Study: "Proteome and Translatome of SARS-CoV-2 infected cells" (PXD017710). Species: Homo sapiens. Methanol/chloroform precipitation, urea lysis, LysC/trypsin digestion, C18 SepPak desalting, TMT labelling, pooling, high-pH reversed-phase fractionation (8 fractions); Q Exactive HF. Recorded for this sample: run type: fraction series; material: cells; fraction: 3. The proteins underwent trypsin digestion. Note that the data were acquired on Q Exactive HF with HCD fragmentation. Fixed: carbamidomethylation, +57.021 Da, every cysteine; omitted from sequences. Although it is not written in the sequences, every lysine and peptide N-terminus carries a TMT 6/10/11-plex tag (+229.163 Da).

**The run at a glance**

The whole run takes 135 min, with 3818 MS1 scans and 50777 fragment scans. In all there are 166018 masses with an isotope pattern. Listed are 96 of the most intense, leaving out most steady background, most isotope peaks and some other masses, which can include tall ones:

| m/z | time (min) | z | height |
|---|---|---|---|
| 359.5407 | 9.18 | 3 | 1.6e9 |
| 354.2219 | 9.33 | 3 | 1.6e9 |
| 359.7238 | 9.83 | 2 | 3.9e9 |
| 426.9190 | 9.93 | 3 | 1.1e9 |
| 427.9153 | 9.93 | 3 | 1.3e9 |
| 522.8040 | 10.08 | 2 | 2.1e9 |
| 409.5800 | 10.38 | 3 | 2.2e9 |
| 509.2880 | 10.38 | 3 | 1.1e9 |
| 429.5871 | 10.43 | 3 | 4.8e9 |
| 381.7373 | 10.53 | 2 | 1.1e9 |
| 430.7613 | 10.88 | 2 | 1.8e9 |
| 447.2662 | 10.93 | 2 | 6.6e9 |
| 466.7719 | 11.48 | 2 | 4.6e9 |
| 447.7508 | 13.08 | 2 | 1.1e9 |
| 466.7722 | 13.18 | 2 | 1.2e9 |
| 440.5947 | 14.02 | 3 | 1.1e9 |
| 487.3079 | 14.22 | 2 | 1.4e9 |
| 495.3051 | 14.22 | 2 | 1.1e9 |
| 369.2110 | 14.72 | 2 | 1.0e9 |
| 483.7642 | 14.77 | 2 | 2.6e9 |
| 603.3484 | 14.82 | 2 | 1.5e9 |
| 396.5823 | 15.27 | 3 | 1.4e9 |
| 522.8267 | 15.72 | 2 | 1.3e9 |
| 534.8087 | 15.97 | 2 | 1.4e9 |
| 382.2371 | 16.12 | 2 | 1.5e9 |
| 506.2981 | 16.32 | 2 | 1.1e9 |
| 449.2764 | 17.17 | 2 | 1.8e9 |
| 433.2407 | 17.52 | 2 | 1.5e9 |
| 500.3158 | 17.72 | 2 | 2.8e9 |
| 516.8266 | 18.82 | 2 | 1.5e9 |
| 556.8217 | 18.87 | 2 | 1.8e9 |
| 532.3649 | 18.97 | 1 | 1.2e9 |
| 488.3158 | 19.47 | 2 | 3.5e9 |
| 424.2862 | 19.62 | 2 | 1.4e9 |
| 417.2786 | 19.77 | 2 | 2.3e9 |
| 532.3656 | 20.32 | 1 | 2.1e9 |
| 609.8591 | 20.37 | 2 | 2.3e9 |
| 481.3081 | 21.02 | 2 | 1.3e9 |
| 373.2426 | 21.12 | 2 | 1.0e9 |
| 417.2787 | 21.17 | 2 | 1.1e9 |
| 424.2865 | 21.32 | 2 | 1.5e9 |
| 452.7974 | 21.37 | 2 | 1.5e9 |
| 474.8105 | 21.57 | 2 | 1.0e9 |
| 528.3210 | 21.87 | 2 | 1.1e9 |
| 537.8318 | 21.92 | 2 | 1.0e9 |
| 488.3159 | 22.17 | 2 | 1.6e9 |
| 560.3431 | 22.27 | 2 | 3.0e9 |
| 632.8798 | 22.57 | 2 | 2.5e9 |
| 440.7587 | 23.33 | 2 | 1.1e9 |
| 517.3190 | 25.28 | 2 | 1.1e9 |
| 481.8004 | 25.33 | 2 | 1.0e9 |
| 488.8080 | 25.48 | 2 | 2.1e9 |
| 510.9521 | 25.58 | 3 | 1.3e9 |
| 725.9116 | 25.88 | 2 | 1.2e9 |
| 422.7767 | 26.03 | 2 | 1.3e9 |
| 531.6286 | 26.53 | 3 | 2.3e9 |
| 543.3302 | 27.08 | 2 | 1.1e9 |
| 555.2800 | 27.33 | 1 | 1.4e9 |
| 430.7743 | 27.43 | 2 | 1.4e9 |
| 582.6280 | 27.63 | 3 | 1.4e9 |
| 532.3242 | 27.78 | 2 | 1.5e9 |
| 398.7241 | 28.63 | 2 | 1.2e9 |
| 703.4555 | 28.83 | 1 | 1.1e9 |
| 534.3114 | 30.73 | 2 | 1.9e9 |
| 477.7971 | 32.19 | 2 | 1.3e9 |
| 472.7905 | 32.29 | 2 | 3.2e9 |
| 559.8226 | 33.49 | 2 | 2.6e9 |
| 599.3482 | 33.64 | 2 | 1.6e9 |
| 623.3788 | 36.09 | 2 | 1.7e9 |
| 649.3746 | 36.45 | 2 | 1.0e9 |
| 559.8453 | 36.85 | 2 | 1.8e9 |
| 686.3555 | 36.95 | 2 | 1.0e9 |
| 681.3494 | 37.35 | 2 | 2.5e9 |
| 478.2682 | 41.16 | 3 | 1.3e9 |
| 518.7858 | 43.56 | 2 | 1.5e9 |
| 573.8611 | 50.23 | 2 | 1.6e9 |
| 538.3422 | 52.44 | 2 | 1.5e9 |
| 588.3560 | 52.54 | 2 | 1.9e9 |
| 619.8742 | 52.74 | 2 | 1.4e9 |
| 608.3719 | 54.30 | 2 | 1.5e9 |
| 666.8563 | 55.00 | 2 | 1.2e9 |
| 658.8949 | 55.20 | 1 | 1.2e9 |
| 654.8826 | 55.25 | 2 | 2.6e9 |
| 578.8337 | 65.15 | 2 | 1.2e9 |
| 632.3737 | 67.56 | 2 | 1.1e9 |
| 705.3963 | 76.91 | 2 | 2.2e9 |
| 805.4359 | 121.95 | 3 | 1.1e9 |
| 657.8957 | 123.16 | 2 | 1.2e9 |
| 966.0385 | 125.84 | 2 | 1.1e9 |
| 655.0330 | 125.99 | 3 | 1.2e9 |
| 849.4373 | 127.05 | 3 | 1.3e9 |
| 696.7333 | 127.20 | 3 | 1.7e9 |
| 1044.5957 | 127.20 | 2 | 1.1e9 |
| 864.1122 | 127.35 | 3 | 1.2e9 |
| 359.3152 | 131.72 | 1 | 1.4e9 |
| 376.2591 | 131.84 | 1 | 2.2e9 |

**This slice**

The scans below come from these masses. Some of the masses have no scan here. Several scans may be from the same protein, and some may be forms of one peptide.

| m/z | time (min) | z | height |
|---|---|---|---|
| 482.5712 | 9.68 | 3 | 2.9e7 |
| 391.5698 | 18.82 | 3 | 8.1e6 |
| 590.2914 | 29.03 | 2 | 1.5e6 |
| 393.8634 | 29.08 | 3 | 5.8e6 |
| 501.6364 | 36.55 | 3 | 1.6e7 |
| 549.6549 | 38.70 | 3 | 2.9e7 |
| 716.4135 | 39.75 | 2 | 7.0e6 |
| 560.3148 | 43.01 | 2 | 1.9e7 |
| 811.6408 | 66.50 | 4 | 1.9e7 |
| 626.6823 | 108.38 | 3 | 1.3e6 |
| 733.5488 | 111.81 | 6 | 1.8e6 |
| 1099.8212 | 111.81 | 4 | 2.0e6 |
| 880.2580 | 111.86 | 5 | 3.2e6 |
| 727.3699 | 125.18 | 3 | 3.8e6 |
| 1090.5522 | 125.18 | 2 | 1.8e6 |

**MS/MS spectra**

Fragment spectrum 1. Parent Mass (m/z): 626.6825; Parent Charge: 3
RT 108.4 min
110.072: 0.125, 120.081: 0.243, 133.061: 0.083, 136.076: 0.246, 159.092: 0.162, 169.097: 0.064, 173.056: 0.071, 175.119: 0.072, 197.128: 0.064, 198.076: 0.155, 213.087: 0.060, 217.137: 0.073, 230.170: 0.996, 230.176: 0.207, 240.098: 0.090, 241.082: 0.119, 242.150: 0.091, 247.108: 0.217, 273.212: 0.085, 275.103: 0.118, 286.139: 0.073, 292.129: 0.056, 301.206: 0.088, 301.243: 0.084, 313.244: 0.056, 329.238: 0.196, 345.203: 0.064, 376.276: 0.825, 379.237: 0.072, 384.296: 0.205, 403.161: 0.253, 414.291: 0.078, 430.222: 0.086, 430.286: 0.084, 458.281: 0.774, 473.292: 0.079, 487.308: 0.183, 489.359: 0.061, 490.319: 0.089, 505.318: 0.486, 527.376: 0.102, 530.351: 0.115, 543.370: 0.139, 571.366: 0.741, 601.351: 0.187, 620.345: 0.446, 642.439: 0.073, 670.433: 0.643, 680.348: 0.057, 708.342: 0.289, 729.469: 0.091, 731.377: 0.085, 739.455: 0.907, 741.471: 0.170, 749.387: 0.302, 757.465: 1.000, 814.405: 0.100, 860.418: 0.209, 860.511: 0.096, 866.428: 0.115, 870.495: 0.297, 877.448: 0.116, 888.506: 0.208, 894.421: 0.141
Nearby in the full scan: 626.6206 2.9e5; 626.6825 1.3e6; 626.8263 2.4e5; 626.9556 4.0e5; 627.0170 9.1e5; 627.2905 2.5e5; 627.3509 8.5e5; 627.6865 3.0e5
Annotated peaks:
- tag ion, 230.17
- internal-LQ, 242.15
- a1, 301.24
- b1, 329.24
- y1, 376.28
- y5-H2O++, 430.22
- a2, 430.29
- b2, 458.28
- y2-H2O, 487.31
- y2, 505.32
- a3, 543.37
- b3, 571.37
- y3, 620.35
- a4, 642.44
- b4, 670.43
- a5, 729.47
- y4-H2O, 731.38
- b5-H2O, 739.46
- y4, 749.39
- b5, 757.47
- y5-NH3, 860.42
- a6, 860.51
- b6-H2O, 870.50
- y5, 877.45
- b6, 888.51
Assignment: VEIVSMLQEDEK (prob. 0.99)
Protein: Serine/threonine-protein phosphatase 4 regulatory subunit 3B (PPP4R3B, Q5MIZ7)

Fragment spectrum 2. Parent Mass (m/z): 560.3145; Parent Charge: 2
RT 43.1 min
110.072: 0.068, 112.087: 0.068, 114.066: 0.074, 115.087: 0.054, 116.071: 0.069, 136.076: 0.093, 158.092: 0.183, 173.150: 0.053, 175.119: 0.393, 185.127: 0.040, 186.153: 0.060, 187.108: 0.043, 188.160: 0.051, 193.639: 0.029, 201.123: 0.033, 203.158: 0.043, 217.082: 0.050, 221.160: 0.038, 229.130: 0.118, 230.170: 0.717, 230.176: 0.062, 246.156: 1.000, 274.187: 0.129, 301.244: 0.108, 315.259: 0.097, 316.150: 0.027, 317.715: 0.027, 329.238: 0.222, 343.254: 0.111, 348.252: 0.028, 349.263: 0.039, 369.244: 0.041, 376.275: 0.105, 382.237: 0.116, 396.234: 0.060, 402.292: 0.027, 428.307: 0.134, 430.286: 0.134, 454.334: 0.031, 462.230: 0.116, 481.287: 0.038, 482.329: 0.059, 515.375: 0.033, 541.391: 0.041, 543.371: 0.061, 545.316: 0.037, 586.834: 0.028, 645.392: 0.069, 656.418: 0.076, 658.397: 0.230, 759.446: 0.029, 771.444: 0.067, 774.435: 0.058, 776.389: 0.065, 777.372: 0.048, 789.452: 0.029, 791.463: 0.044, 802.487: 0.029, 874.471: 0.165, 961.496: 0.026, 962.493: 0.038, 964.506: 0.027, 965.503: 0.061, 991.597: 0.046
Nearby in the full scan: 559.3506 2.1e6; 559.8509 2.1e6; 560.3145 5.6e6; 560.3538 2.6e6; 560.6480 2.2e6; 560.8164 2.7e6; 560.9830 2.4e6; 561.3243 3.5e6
Annotated peaks:
- imm R-NH3, 112.09
- y1-NH3, 158.09
- y1, 175.12
- internal-SL, 201.12
- internal-DT, 217.08
- y2-NH3, 229.13
- tag ion, 230.17
- y2, 246.16
- a1, 315.26
- internal-SLD, 316.15
- b1, 343.25
- a2, 402.29
- b2, 430.29
- y4, 462.23
- a3, 515.38
- b3, 543.37
- b4, 658.40
- b5, 759.45
- y7, 777.37
- b6, 874.47
Assignment: LSLDTDAR (prob. 0.99)
Protein: SAFB-like transcription modulator (SLTM, Q9NWH9)

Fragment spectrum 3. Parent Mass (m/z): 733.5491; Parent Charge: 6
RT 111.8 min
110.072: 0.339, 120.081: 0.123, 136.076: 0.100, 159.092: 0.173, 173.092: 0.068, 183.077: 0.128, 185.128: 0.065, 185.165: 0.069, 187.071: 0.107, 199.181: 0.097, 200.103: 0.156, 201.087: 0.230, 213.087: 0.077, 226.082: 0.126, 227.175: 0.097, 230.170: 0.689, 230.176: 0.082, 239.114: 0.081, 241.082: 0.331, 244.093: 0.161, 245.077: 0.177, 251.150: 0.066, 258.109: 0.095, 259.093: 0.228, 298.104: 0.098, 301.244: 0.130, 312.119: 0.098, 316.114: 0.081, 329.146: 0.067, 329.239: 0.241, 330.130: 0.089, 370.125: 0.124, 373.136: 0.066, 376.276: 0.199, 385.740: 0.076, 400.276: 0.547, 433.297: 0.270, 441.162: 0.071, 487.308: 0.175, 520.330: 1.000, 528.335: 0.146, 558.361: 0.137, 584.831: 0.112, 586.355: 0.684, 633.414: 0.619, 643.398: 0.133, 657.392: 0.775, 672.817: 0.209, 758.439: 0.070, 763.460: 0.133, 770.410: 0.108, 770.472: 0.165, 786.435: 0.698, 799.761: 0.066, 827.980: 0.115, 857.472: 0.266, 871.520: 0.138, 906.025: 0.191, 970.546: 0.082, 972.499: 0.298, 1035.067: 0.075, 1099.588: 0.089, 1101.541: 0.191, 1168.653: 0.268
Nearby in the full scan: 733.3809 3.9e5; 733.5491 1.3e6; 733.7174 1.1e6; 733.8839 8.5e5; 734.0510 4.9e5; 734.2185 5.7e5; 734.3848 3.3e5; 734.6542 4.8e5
Annotated peaks:
- imm H, 110.07
- imm W, 159.09
- internal-AE-CO, 173.09
- internal-AE-H2O, 183.08
- internal-LA, 185.13
- internal-AD, 187.07
- internal-IL-CO, 199.18
- internal-AQ, 200.10
- internal-AE, 201.09
- internal-EN-H2O, 226.08
- internal-IL, 227.18
- tag ion, 230.17
- internal-TH, 239.11
- internal-EE-H2O, 241.08
- internal-EN, 244.09
- internal-DE, 245.08
- internal-HL, 251.15
- internal-QE, 258.11
- internal-EE, 259.09
- internal-EAD-H2O, 298.10
- a1, 301.24
- internal-EEA-H2O, 312.12
- internal-EAD, 316.11
- internal-AQE, 329.15
- b1, 329.24
- internal-EEA, 330.13
- internal-ENE, 373.14
- y1, 376.28
- y5++, 385.74
- b2, 400.28
- y2, 433.30
- internal-EK, 487.31
- y3, 520.33
- a3, 558.36
- y9++, 584.83
- b3, 586.36
- y4, 633.41
- internal-GVEK, 643.40
- b4, 657.39
- a5, 758.44
- y10++, 763.46
- y5, 770.47
- b5, 786.44
- y18+++, 799.76
- y11++, 827.98
- b6, 857.47
- y6, 871.52
- y13++, 906.03
- y14++, 970.55
- b7, 972.50
- y15++, 1035.07
- y16++, 1099.59
- b8, 1101.54
- y9, 1168.65
Assignment: VAWAEADENEEEAVILAQEEEGVEKPAETHLSGK with an M+1 precursor (prob. 0.99)
Protein: DDRGK domain-containing protein 1 (DDRGK1, Q96HY6)

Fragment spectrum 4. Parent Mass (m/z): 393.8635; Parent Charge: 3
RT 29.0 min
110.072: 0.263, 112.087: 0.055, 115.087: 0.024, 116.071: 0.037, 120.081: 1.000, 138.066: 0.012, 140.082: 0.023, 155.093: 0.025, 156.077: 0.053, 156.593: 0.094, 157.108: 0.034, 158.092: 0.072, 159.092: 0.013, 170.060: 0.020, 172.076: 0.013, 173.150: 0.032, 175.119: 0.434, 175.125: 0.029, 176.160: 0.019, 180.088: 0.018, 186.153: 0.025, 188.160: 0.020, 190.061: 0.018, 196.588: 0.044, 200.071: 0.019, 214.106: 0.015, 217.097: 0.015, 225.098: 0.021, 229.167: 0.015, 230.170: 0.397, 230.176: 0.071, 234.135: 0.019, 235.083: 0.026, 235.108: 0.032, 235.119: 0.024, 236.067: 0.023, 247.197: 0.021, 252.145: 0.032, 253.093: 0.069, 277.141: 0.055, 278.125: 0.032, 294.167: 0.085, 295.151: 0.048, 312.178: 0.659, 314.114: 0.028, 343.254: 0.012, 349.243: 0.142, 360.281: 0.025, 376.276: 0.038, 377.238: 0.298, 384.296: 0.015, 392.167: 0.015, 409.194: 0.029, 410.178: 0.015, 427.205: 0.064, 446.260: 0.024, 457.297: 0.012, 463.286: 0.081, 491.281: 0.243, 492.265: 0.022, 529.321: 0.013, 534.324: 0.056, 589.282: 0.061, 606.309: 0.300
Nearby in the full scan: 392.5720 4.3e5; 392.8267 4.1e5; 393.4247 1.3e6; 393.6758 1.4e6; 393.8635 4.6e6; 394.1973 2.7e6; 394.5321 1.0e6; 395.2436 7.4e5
Annotated peaks:
- imm H, 110.07
- imm R-NH3, 112.09
- imm F, 120.08
- y2++, 156.59
- y1-H2O, 157.11
- y1-NH3, 158.09
- y1, 175.12
- y3++, 214.11
- internal-DH-CO, 225.10
- tag ion, 230.17
- internal-DH, 253.09
- y2-H2O, 294.17
- y2-NH3, 295.15
- y2, 312.18
- a1, 349.24
- b1, 377.24
- y3-H2O, 409.19
- y3-NH3, 410.18
- y3, 427.21
- a2, 463.29
- b2, 491.28
- b3-NH3, 589.28
- b3, 606.31
Assignment: FNDFDHR (prob. 0.99)
Protein: SAFB-like transcription modulator (SLTM, Q9NWH9)

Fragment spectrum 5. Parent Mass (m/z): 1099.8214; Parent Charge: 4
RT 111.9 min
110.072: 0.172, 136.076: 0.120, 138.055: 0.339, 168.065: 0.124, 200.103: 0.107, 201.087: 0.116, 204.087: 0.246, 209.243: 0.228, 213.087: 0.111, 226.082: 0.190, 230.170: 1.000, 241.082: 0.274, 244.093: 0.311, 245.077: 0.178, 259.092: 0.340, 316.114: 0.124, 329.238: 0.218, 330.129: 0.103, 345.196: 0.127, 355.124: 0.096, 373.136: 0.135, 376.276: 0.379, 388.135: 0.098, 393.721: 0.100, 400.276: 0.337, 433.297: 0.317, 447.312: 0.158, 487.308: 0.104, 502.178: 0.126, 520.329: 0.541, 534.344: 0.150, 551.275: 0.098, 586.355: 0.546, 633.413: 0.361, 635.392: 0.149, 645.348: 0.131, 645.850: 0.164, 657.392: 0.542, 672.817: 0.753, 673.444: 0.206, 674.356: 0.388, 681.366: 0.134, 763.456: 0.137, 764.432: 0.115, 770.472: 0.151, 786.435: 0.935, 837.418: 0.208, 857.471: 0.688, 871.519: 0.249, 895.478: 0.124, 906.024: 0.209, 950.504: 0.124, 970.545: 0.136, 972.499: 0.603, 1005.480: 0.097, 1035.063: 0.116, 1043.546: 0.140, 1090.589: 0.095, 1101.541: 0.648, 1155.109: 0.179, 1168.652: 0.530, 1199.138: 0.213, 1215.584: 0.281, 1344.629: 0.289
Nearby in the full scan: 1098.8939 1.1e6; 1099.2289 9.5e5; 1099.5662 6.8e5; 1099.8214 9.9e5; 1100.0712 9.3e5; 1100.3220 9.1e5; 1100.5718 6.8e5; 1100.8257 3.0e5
Annotated peaks:
- imm H, 110.07
- internal-AQ, 200.10
- internal-AE, 201.09
- internal-EN-H2O, 226.08
- tag ion, 230.17
- internal-EE-H2O, 241.08
- internal-EN, 244.09
- internal-DE, 245.08
- internal-EE, 259.09
- internal-EAD, 316.11
- b1, 329.24
- internal-EEA, 330.13
- internal-ENE-H2O, 355.12
- internal-ENE, 373.14
- y1, 376.28
- internal-EEE, 388.14
- b2, 400.28
- y2, 433.30
- internal-EK, 487.31
- internal-ENEE, 502.18
- y3, 520.33
- b3, 586.36
- y4, 633.41
- b4, 657.39
- y10++, 763.46
- y5, 770.47
- b5, 786.44
- b6, 857.47
- y6, 871.52
- y13++, 906.02
- y14++, 970.55
- b7, 972.50
- y15++, 1035.06
- y16-H2O++, 1090.59
- b8, 1101.54
- y17-NH3++, 1155.11
- y9, 1168.65
- y18++, 1199.14
- b9, 1215.58
- b10, 1344.63
Assignment: VAWAEADENEEEAVILAQEEEGVEKPAETHLSGK with an M+1 precursor (prob. 0.99)
Protein: DDRGK domain-containing protein 1 (DDRGK1, Q96HY6)

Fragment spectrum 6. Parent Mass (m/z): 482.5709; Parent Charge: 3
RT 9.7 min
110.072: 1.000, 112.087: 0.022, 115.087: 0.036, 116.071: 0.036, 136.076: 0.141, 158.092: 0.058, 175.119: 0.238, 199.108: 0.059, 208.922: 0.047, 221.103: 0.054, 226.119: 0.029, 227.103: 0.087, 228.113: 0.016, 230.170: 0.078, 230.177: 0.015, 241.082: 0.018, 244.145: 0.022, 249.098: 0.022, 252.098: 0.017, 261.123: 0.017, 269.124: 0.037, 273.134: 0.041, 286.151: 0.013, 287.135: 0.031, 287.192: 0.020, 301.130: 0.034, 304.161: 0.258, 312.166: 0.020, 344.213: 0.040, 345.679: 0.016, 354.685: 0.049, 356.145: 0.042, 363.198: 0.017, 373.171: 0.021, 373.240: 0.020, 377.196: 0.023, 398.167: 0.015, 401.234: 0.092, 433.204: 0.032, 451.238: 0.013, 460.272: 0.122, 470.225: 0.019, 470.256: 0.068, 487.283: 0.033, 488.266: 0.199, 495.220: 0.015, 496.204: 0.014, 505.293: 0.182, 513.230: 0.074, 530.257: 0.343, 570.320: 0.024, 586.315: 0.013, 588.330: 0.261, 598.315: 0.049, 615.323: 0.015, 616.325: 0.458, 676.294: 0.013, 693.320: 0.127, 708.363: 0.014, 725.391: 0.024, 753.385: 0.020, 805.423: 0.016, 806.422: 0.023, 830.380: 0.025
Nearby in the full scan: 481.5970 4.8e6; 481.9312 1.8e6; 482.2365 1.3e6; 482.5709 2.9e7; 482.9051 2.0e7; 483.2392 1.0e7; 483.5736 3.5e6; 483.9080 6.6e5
Annotated peaks:
- imm H, 110.07
- imm R-NH3, 112.09
- imm Y, 136.08
- y1-NH3, 158.09
- y1, 175.12
- internal-PE-CO, 199.11
- internal-PE, 227.10
- tag ion, 230.17
- internal-YP, 261.12
- internal-HY-CO, 273.13
- y2-H2O, 286.15
- y2-NH3, 287.14
- b1, 287.19
- internal-HY, 301.13
- y2, 304.16
- b2, 344.21
- internal-PEE, 356.15
- a3, 373.24
- b6++, 377.20
- b3, 401.23
- y3, 433.20
- a4, 460.27
- b4-H2O, 470.26
- b4, 488.27
- y4-NH3, 513.23
- y4, 530.26
- a5, 588.33
- b5-H2O, 598.32
- b5, 616.33
- y5-NH3, 676.29
- y5, 693.32
- a6, 725.39
- b6, 753.39
- y6, 830.38
Assignment: GGGSQHYPEER (prob. 0.99)
Protein: SAFB-like transcription modulator (SLTM, Q9NWH9)

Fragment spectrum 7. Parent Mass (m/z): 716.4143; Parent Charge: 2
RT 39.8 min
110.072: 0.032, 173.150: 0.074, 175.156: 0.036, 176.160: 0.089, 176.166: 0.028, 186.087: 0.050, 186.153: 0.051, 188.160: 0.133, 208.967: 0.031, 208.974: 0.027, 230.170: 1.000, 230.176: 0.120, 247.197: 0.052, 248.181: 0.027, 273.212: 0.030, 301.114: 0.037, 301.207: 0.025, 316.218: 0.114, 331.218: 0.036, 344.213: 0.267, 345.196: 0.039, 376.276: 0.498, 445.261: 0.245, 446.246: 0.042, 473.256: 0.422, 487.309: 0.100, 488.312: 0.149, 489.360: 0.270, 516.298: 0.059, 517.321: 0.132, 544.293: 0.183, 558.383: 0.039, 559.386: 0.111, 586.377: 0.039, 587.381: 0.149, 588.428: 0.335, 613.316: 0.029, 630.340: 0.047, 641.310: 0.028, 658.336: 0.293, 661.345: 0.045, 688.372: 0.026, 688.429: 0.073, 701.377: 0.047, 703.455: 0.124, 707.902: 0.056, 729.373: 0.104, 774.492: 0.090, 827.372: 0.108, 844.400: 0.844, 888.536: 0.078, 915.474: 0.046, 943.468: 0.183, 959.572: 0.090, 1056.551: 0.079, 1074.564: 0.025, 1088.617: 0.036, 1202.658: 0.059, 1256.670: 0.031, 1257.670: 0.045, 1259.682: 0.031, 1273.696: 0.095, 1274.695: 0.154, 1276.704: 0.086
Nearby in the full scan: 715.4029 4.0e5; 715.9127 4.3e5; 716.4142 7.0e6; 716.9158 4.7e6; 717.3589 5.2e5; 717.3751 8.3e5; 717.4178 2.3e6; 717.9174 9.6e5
Annotated peaks:
- internal-AN, 186.09
- tag ion, 230.17
- internal-NAD, 301.11
- a1, 316.22
- b1, 344.21
- y1, 376.28
- a2, 445.26
- b2, 473.26
- y2, 489.36
- a3, 516.30
- b3, 544.29
- y3, 588.43
- a4, 630.34
- b4-NH3, 641.31
- b4, 658.34
- a5, 701.38
- y4, 703.46
- precursor-NH3++, 707.90
- b5, 729.37
- y5, 774.49
- b6-NH3, 827.37
- b6, 844.40
- y6, 888.54
- a7, 915.47
- b7, 943.47
- y7, 959.57
- b8, 1056.55
- y8, 1088.62
Assignment: NEANADVLK (prob. 0.99)
Protein: RELT-like protein 1 (RELL1, Q8IUW5)

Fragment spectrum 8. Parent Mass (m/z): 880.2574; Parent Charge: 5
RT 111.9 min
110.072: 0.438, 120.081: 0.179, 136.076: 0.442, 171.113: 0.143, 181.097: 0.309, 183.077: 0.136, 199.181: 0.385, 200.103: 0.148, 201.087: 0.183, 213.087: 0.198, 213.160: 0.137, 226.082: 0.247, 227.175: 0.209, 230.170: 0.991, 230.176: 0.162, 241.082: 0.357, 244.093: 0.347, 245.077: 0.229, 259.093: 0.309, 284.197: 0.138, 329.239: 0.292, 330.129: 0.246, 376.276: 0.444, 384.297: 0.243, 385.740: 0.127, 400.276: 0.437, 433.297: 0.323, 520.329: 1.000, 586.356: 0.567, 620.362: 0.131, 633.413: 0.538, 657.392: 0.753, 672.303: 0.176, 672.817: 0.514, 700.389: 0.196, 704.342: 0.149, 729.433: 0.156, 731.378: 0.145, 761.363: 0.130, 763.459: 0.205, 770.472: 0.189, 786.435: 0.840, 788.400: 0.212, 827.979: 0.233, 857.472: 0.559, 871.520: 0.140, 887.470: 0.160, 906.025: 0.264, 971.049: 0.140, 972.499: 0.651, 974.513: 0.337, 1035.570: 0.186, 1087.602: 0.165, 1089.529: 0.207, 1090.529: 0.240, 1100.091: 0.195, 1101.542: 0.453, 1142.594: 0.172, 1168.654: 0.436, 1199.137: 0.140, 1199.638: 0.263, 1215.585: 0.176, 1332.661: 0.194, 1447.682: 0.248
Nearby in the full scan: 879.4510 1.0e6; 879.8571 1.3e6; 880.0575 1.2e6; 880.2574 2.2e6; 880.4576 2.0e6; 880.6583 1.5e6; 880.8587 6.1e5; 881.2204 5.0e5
Annotated peaks:
- imm H, 110.07
- internal-AV, 171.11
- internal-AE-H2O, 183.08
- internal-IL-CO, 199.18
- internal-AQ, 200.10
- internal-AE, 201.09
- internal-VI, 213.16
- internal-EN-H2O, 226.08
- internal-IL, 227.18
- tag ion, 230.17
- internal-EE-H2O, 241.08
- internal-EN, 244.09
- internal-DE, 245.08
- internal-EE, 259.09
- internal-AVI, 284.20
- b1, 329.24
- internal-EEA, 330.13
- y1, 376.28
- y5++, 385.74
- b2, 400.28
- y2, 433.30
- y3, 520.33
- b3, 586.36
- y4, 633.41
- b4, 657.39
- y10++, 763.46
- y5, 770.47
- b5, 786.44
- y11++, 827.98
- b6, 857.47
- y6, 871.52
- y13++, 906.03
- b7, 972.50
- b8, 1101.54
- y9, 1168.65
- y18++, 1199.14
- y18++ isotope, 1199.64
- b9, 1215.59
- y32+++, 1332.66
Assignment: VAWAEADENEEEAVILAQEEEGVEKPAETHLSGK with an M+2 precursor (prob. 0.99)
Protein: DDRGK domain-containing protein 1 (DDRGK1, Q96HY6)

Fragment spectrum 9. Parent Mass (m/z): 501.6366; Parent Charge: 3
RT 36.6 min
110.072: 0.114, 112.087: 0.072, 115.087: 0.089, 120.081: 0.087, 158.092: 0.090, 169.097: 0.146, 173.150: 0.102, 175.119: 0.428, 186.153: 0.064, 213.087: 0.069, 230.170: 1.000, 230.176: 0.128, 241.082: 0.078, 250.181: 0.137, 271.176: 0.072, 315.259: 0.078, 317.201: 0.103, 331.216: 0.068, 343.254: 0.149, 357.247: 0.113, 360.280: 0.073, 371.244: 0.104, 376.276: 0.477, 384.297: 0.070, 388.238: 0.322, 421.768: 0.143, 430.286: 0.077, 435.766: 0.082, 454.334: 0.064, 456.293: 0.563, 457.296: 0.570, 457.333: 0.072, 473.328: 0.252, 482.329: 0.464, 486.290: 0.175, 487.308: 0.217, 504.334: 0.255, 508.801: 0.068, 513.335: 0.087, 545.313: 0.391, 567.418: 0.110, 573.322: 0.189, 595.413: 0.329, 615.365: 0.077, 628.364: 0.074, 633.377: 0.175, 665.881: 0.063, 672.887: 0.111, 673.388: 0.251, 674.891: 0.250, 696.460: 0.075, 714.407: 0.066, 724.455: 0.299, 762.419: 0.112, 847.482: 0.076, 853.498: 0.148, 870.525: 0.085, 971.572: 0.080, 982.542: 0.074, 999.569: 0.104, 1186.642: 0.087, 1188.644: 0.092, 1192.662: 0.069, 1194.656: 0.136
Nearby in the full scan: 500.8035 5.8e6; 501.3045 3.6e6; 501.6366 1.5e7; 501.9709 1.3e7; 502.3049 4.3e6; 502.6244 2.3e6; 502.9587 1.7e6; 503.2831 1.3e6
Annotated peaks:
- imm R-NH3, 112.09
- tag ion, 230.17
- b2++, 250.18
- a1, 315.26
- b1, 343.25
- b4++, 371.24
- y1, 376.28
- b5++, 435.77
- b2-NH3, 482.33
- y2-NH3, 487.31
- y2, 504.33
- b3-NH3, 595.41
- y3-H2O, 615.37
- y3, 633.38
- b4-NH3, 724.46
- y4, 762.42
- b5-NH3, 853.50
- b5, 870.53
- a6, 971.57
- b6-NH3, 982.54
- b6, 999.57
Assignment: LRLEEEQK (prob. 0.99)
Protein: DDRGK domain-containing protein 1 (DDRGK1, Q96HY6)

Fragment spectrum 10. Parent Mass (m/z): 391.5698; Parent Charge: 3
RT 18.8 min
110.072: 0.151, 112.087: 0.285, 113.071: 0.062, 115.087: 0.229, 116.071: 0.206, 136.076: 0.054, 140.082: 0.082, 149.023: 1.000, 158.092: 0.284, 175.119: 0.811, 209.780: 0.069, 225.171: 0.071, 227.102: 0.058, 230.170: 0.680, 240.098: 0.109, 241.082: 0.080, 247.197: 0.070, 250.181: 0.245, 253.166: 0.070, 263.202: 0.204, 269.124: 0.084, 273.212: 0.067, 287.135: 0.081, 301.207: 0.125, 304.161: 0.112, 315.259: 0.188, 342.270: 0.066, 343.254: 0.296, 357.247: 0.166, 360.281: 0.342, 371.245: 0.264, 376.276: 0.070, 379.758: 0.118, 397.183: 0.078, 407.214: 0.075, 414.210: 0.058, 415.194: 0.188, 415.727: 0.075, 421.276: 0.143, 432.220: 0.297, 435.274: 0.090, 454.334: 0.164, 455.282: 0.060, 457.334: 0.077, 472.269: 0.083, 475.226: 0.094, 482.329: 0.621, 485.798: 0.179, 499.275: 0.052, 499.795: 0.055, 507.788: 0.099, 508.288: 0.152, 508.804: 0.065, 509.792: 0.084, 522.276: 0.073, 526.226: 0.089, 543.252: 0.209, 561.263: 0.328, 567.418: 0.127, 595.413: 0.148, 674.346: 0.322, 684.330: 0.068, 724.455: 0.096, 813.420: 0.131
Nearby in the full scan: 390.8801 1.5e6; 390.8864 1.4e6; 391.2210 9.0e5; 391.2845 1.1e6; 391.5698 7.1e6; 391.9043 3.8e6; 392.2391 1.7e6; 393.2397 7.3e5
Annotated peaks:
- imm R-NH3, 112.09
- y1-NH3, 158.09
- y1, 175.12
- tag ion, 230.17
- b2++, 250.18
- y2-NH3, 287.14
- y2, 304.16
- a1, 315.26
- b1, 343.25
- b4++, 371.25
- y6-NH3++, 407.21
- y3-H2O, 414.21
- y3-NH3, 415.19
- y6++, 415.73
- y3, 432.22
- b5++, 435.27
- b2-NH3, 482.33
- b6++, 499.80
- y4-H2O, 543.25
- y4, 561.26
- b3-NH3, 595.41
- y5, 674.35
- b4-NH3, 724.46
- y6-NH3, 813.42
Assignment: IRIEQER (prob. 0.80); LRLEQER (prob. 0.20)
Mass alone cannot separate the I and L versions.
Protein: SAFB-like transcription modulator (SLTM, Q9NWH9) (or a close relative)

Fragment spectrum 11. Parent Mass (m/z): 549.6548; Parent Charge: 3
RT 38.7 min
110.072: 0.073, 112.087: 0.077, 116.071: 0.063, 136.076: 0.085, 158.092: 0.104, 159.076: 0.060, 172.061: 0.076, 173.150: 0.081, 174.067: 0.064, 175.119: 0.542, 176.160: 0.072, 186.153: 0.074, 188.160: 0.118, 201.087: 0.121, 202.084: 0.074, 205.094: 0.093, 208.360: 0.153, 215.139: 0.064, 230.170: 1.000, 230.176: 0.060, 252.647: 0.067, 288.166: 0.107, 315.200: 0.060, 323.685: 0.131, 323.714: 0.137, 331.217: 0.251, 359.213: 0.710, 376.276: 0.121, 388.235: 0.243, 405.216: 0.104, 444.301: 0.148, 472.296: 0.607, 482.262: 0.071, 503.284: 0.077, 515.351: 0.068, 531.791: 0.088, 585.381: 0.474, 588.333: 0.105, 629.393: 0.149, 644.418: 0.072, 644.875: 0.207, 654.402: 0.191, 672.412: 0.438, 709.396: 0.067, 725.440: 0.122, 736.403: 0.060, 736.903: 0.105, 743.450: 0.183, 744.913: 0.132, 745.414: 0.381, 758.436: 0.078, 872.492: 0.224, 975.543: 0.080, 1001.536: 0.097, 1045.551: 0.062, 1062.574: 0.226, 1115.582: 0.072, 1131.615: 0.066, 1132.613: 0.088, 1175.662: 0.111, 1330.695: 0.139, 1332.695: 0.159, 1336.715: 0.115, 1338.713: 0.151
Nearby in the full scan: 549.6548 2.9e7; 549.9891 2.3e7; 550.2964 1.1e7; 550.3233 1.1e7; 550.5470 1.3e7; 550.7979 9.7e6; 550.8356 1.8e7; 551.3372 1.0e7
Annotated peaks:
- imm R-NH3, 112.09
- y1-NH3, 158.09
- internal-SA, 159.08
- y1, 175.12
- internal-AE, 201.09
- tag ion, 230.17
- y3-NH3++, 315.20
- y3++, 323.71
- a1, 331.22
- b1, 359.21
- y4++, 388.24
- a2, 444.30
- b2, 472.30
- y2-NH3, 515.35
- y7++, 531.79
- b3, 585.38
- y8++, 588.33
- y3-NH3, 629.39
- a4, 644.42
- y9++, 644.88
- b4-H2O, 654.40
- b4, 672.41
- b5-H2O, 725.44
- b5, 743.45
- y4-NH3, 758.44
- b6, 872.49
- y6, 975.54
- b7, 1001.54
- y7-NH3, 1045.55
- y7, 1062.57
- b8, 1115.58
- y8, 1175.66
Assignment: ELLSAEENKR (prob. 0.99)
Protein: SAFB-like transcription modulator (SLTM, Q9NWH9)

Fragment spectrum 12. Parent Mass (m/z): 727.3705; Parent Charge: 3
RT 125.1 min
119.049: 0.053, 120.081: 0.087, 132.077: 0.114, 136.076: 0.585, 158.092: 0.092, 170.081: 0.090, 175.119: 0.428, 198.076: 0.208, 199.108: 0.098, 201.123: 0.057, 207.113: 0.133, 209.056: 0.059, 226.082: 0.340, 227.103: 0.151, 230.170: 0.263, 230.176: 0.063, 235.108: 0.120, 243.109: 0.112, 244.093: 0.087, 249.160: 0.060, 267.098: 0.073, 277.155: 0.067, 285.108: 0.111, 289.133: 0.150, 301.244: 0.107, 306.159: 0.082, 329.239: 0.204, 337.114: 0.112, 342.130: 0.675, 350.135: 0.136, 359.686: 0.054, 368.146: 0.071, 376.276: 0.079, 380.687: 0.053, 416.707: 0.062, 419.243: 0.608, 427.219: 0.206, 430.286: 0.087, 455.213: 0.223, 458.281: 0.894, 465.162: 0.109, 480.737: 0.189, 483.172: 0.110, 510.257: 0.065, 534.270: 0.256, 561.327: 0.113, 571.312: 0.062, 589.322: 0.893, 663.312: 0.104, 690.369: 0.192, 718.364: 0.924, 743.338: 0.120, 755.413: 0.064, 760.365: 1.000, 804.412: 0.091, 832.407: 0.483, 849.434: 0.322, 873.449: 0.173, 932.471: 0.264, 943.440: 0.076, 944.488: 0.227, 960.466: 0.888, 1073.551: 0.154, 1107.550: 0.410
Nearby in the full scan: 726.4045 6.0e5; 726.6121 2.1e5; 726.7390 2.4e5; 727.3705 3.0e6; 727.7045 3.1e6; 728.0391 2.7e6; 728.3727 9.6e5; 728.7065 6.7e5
Annotated peaks:
- imm Y, 136.08
- y1-NH3, 158.09
- y1, 175.12
- internal-PE-CO, 199.11
- internal-YA-CO, 207.11
- internal-EN-H2O, 226.08
- internal-PE, 227.10
- tag ion, 230.17
- internal-YA, 235.11
- internal-NQ, 243.11
- internal-EN, 244.09
- internal-IY-CO, 249.16
- internal-IY, 277.16
- y2-NH3, 289.13
- a1, 301.24
- y2, 306.16
- b1, 329.24
- internal-PED, 342.13
- y6++, 380.69
- y3, 419.24
- a2, 430.29
- internal-IPED, 455.21
- b2, 458.28
- y4, 534.27
- a3, 561.33
- b3-H2O, 571.31
- b3, 589.32
- y5, 663.31
- a4, 690.37
- b4, 718.36
- y6-NH3, 743.34
- y6, 760.37
- a5, 804.41
- b5, 832.41
- y7, 873.45
- a6, 932.47
- b6-NH3, 943.44
- y8, 944.49
- b6, 960.47
- b7, 1073.55
- y9, 1107.55
Assignment: VEMENQIYAIPEDIMR (prob. 0.99)
Protein: Hexokinase-2 (HK2, P52789)

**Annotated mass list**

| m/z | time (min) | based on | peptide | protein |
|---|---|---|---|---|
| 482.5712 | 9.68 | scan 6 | GGGSQHYPEER | SLTM |
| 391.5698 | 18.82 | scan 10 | IRIEQER (I or L uncertain) | SLTM (or a close relative) |
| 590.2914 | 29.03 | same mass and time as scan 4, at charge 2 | FNDFDHR | SLTM |
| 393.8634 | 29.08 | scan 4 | FNDFDHR | SLTM |
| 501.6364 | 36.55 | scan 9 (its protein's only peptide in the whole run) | LRLEEEQK | DDRGK1 (rests on one peptide) |
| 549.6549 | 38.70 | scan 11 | ELLSAEENKR | SLTM |
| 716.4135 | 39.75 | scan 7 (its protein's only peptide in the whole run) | NEANADVLK | RELL1 (rests on one peptide) |
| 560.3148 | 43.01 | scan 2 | LSLDTDAR | SLTM |
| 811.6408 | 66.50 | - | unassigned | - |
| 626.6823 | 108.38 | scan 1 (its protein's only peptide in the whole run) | VEIVSMLQEDEK | PPP4R3B (rests on one peptide) |
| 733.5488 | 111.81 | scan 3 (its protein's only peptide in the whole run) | VAWAEADENEEEAVILAQEEEGVEKPAETHLSGK with an M+1 precursor | DDRGK1 (rests on one peptide) |
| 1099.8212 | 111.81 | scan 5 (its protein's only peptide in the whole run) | VAWAEADENEEEAVILAQEEEGVEKPAETHLSGK with an M+1 precursor | DDRGK1 (rests on one peptide) |
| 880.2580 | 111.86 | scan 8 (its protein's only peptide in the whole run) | VAWAEADENEEEAVILAQEEEGVEKPAETHLSGK with an M+2 precursor | DDRGK1 (rests on one peptide) |
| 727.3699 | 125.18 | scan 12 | VEMENQIYAIPEDIMR | HK2 |
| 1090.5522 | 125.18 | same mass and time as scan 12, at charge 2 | VEMENQIYAIPEDIMR | HK2 |

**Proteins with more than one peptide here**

- Scans 2, 4, 6, 10 and 11: 5 peptides of SAFB-like transcription modulator (SLTM, Q9NWH9). These scans cover residues 141-150, 689-695, 747-754, 768-774 and 941-951 of its 1034 residues. 1 of the peptides could also come from a close relative.
- Scans 3, 5, 8 and 9: 2 peptides of DDRGK domain-containing protein 1 (DDRGK1, Q96HY6). These scans cover residues 83-116 and 163-170 of its 314 residues.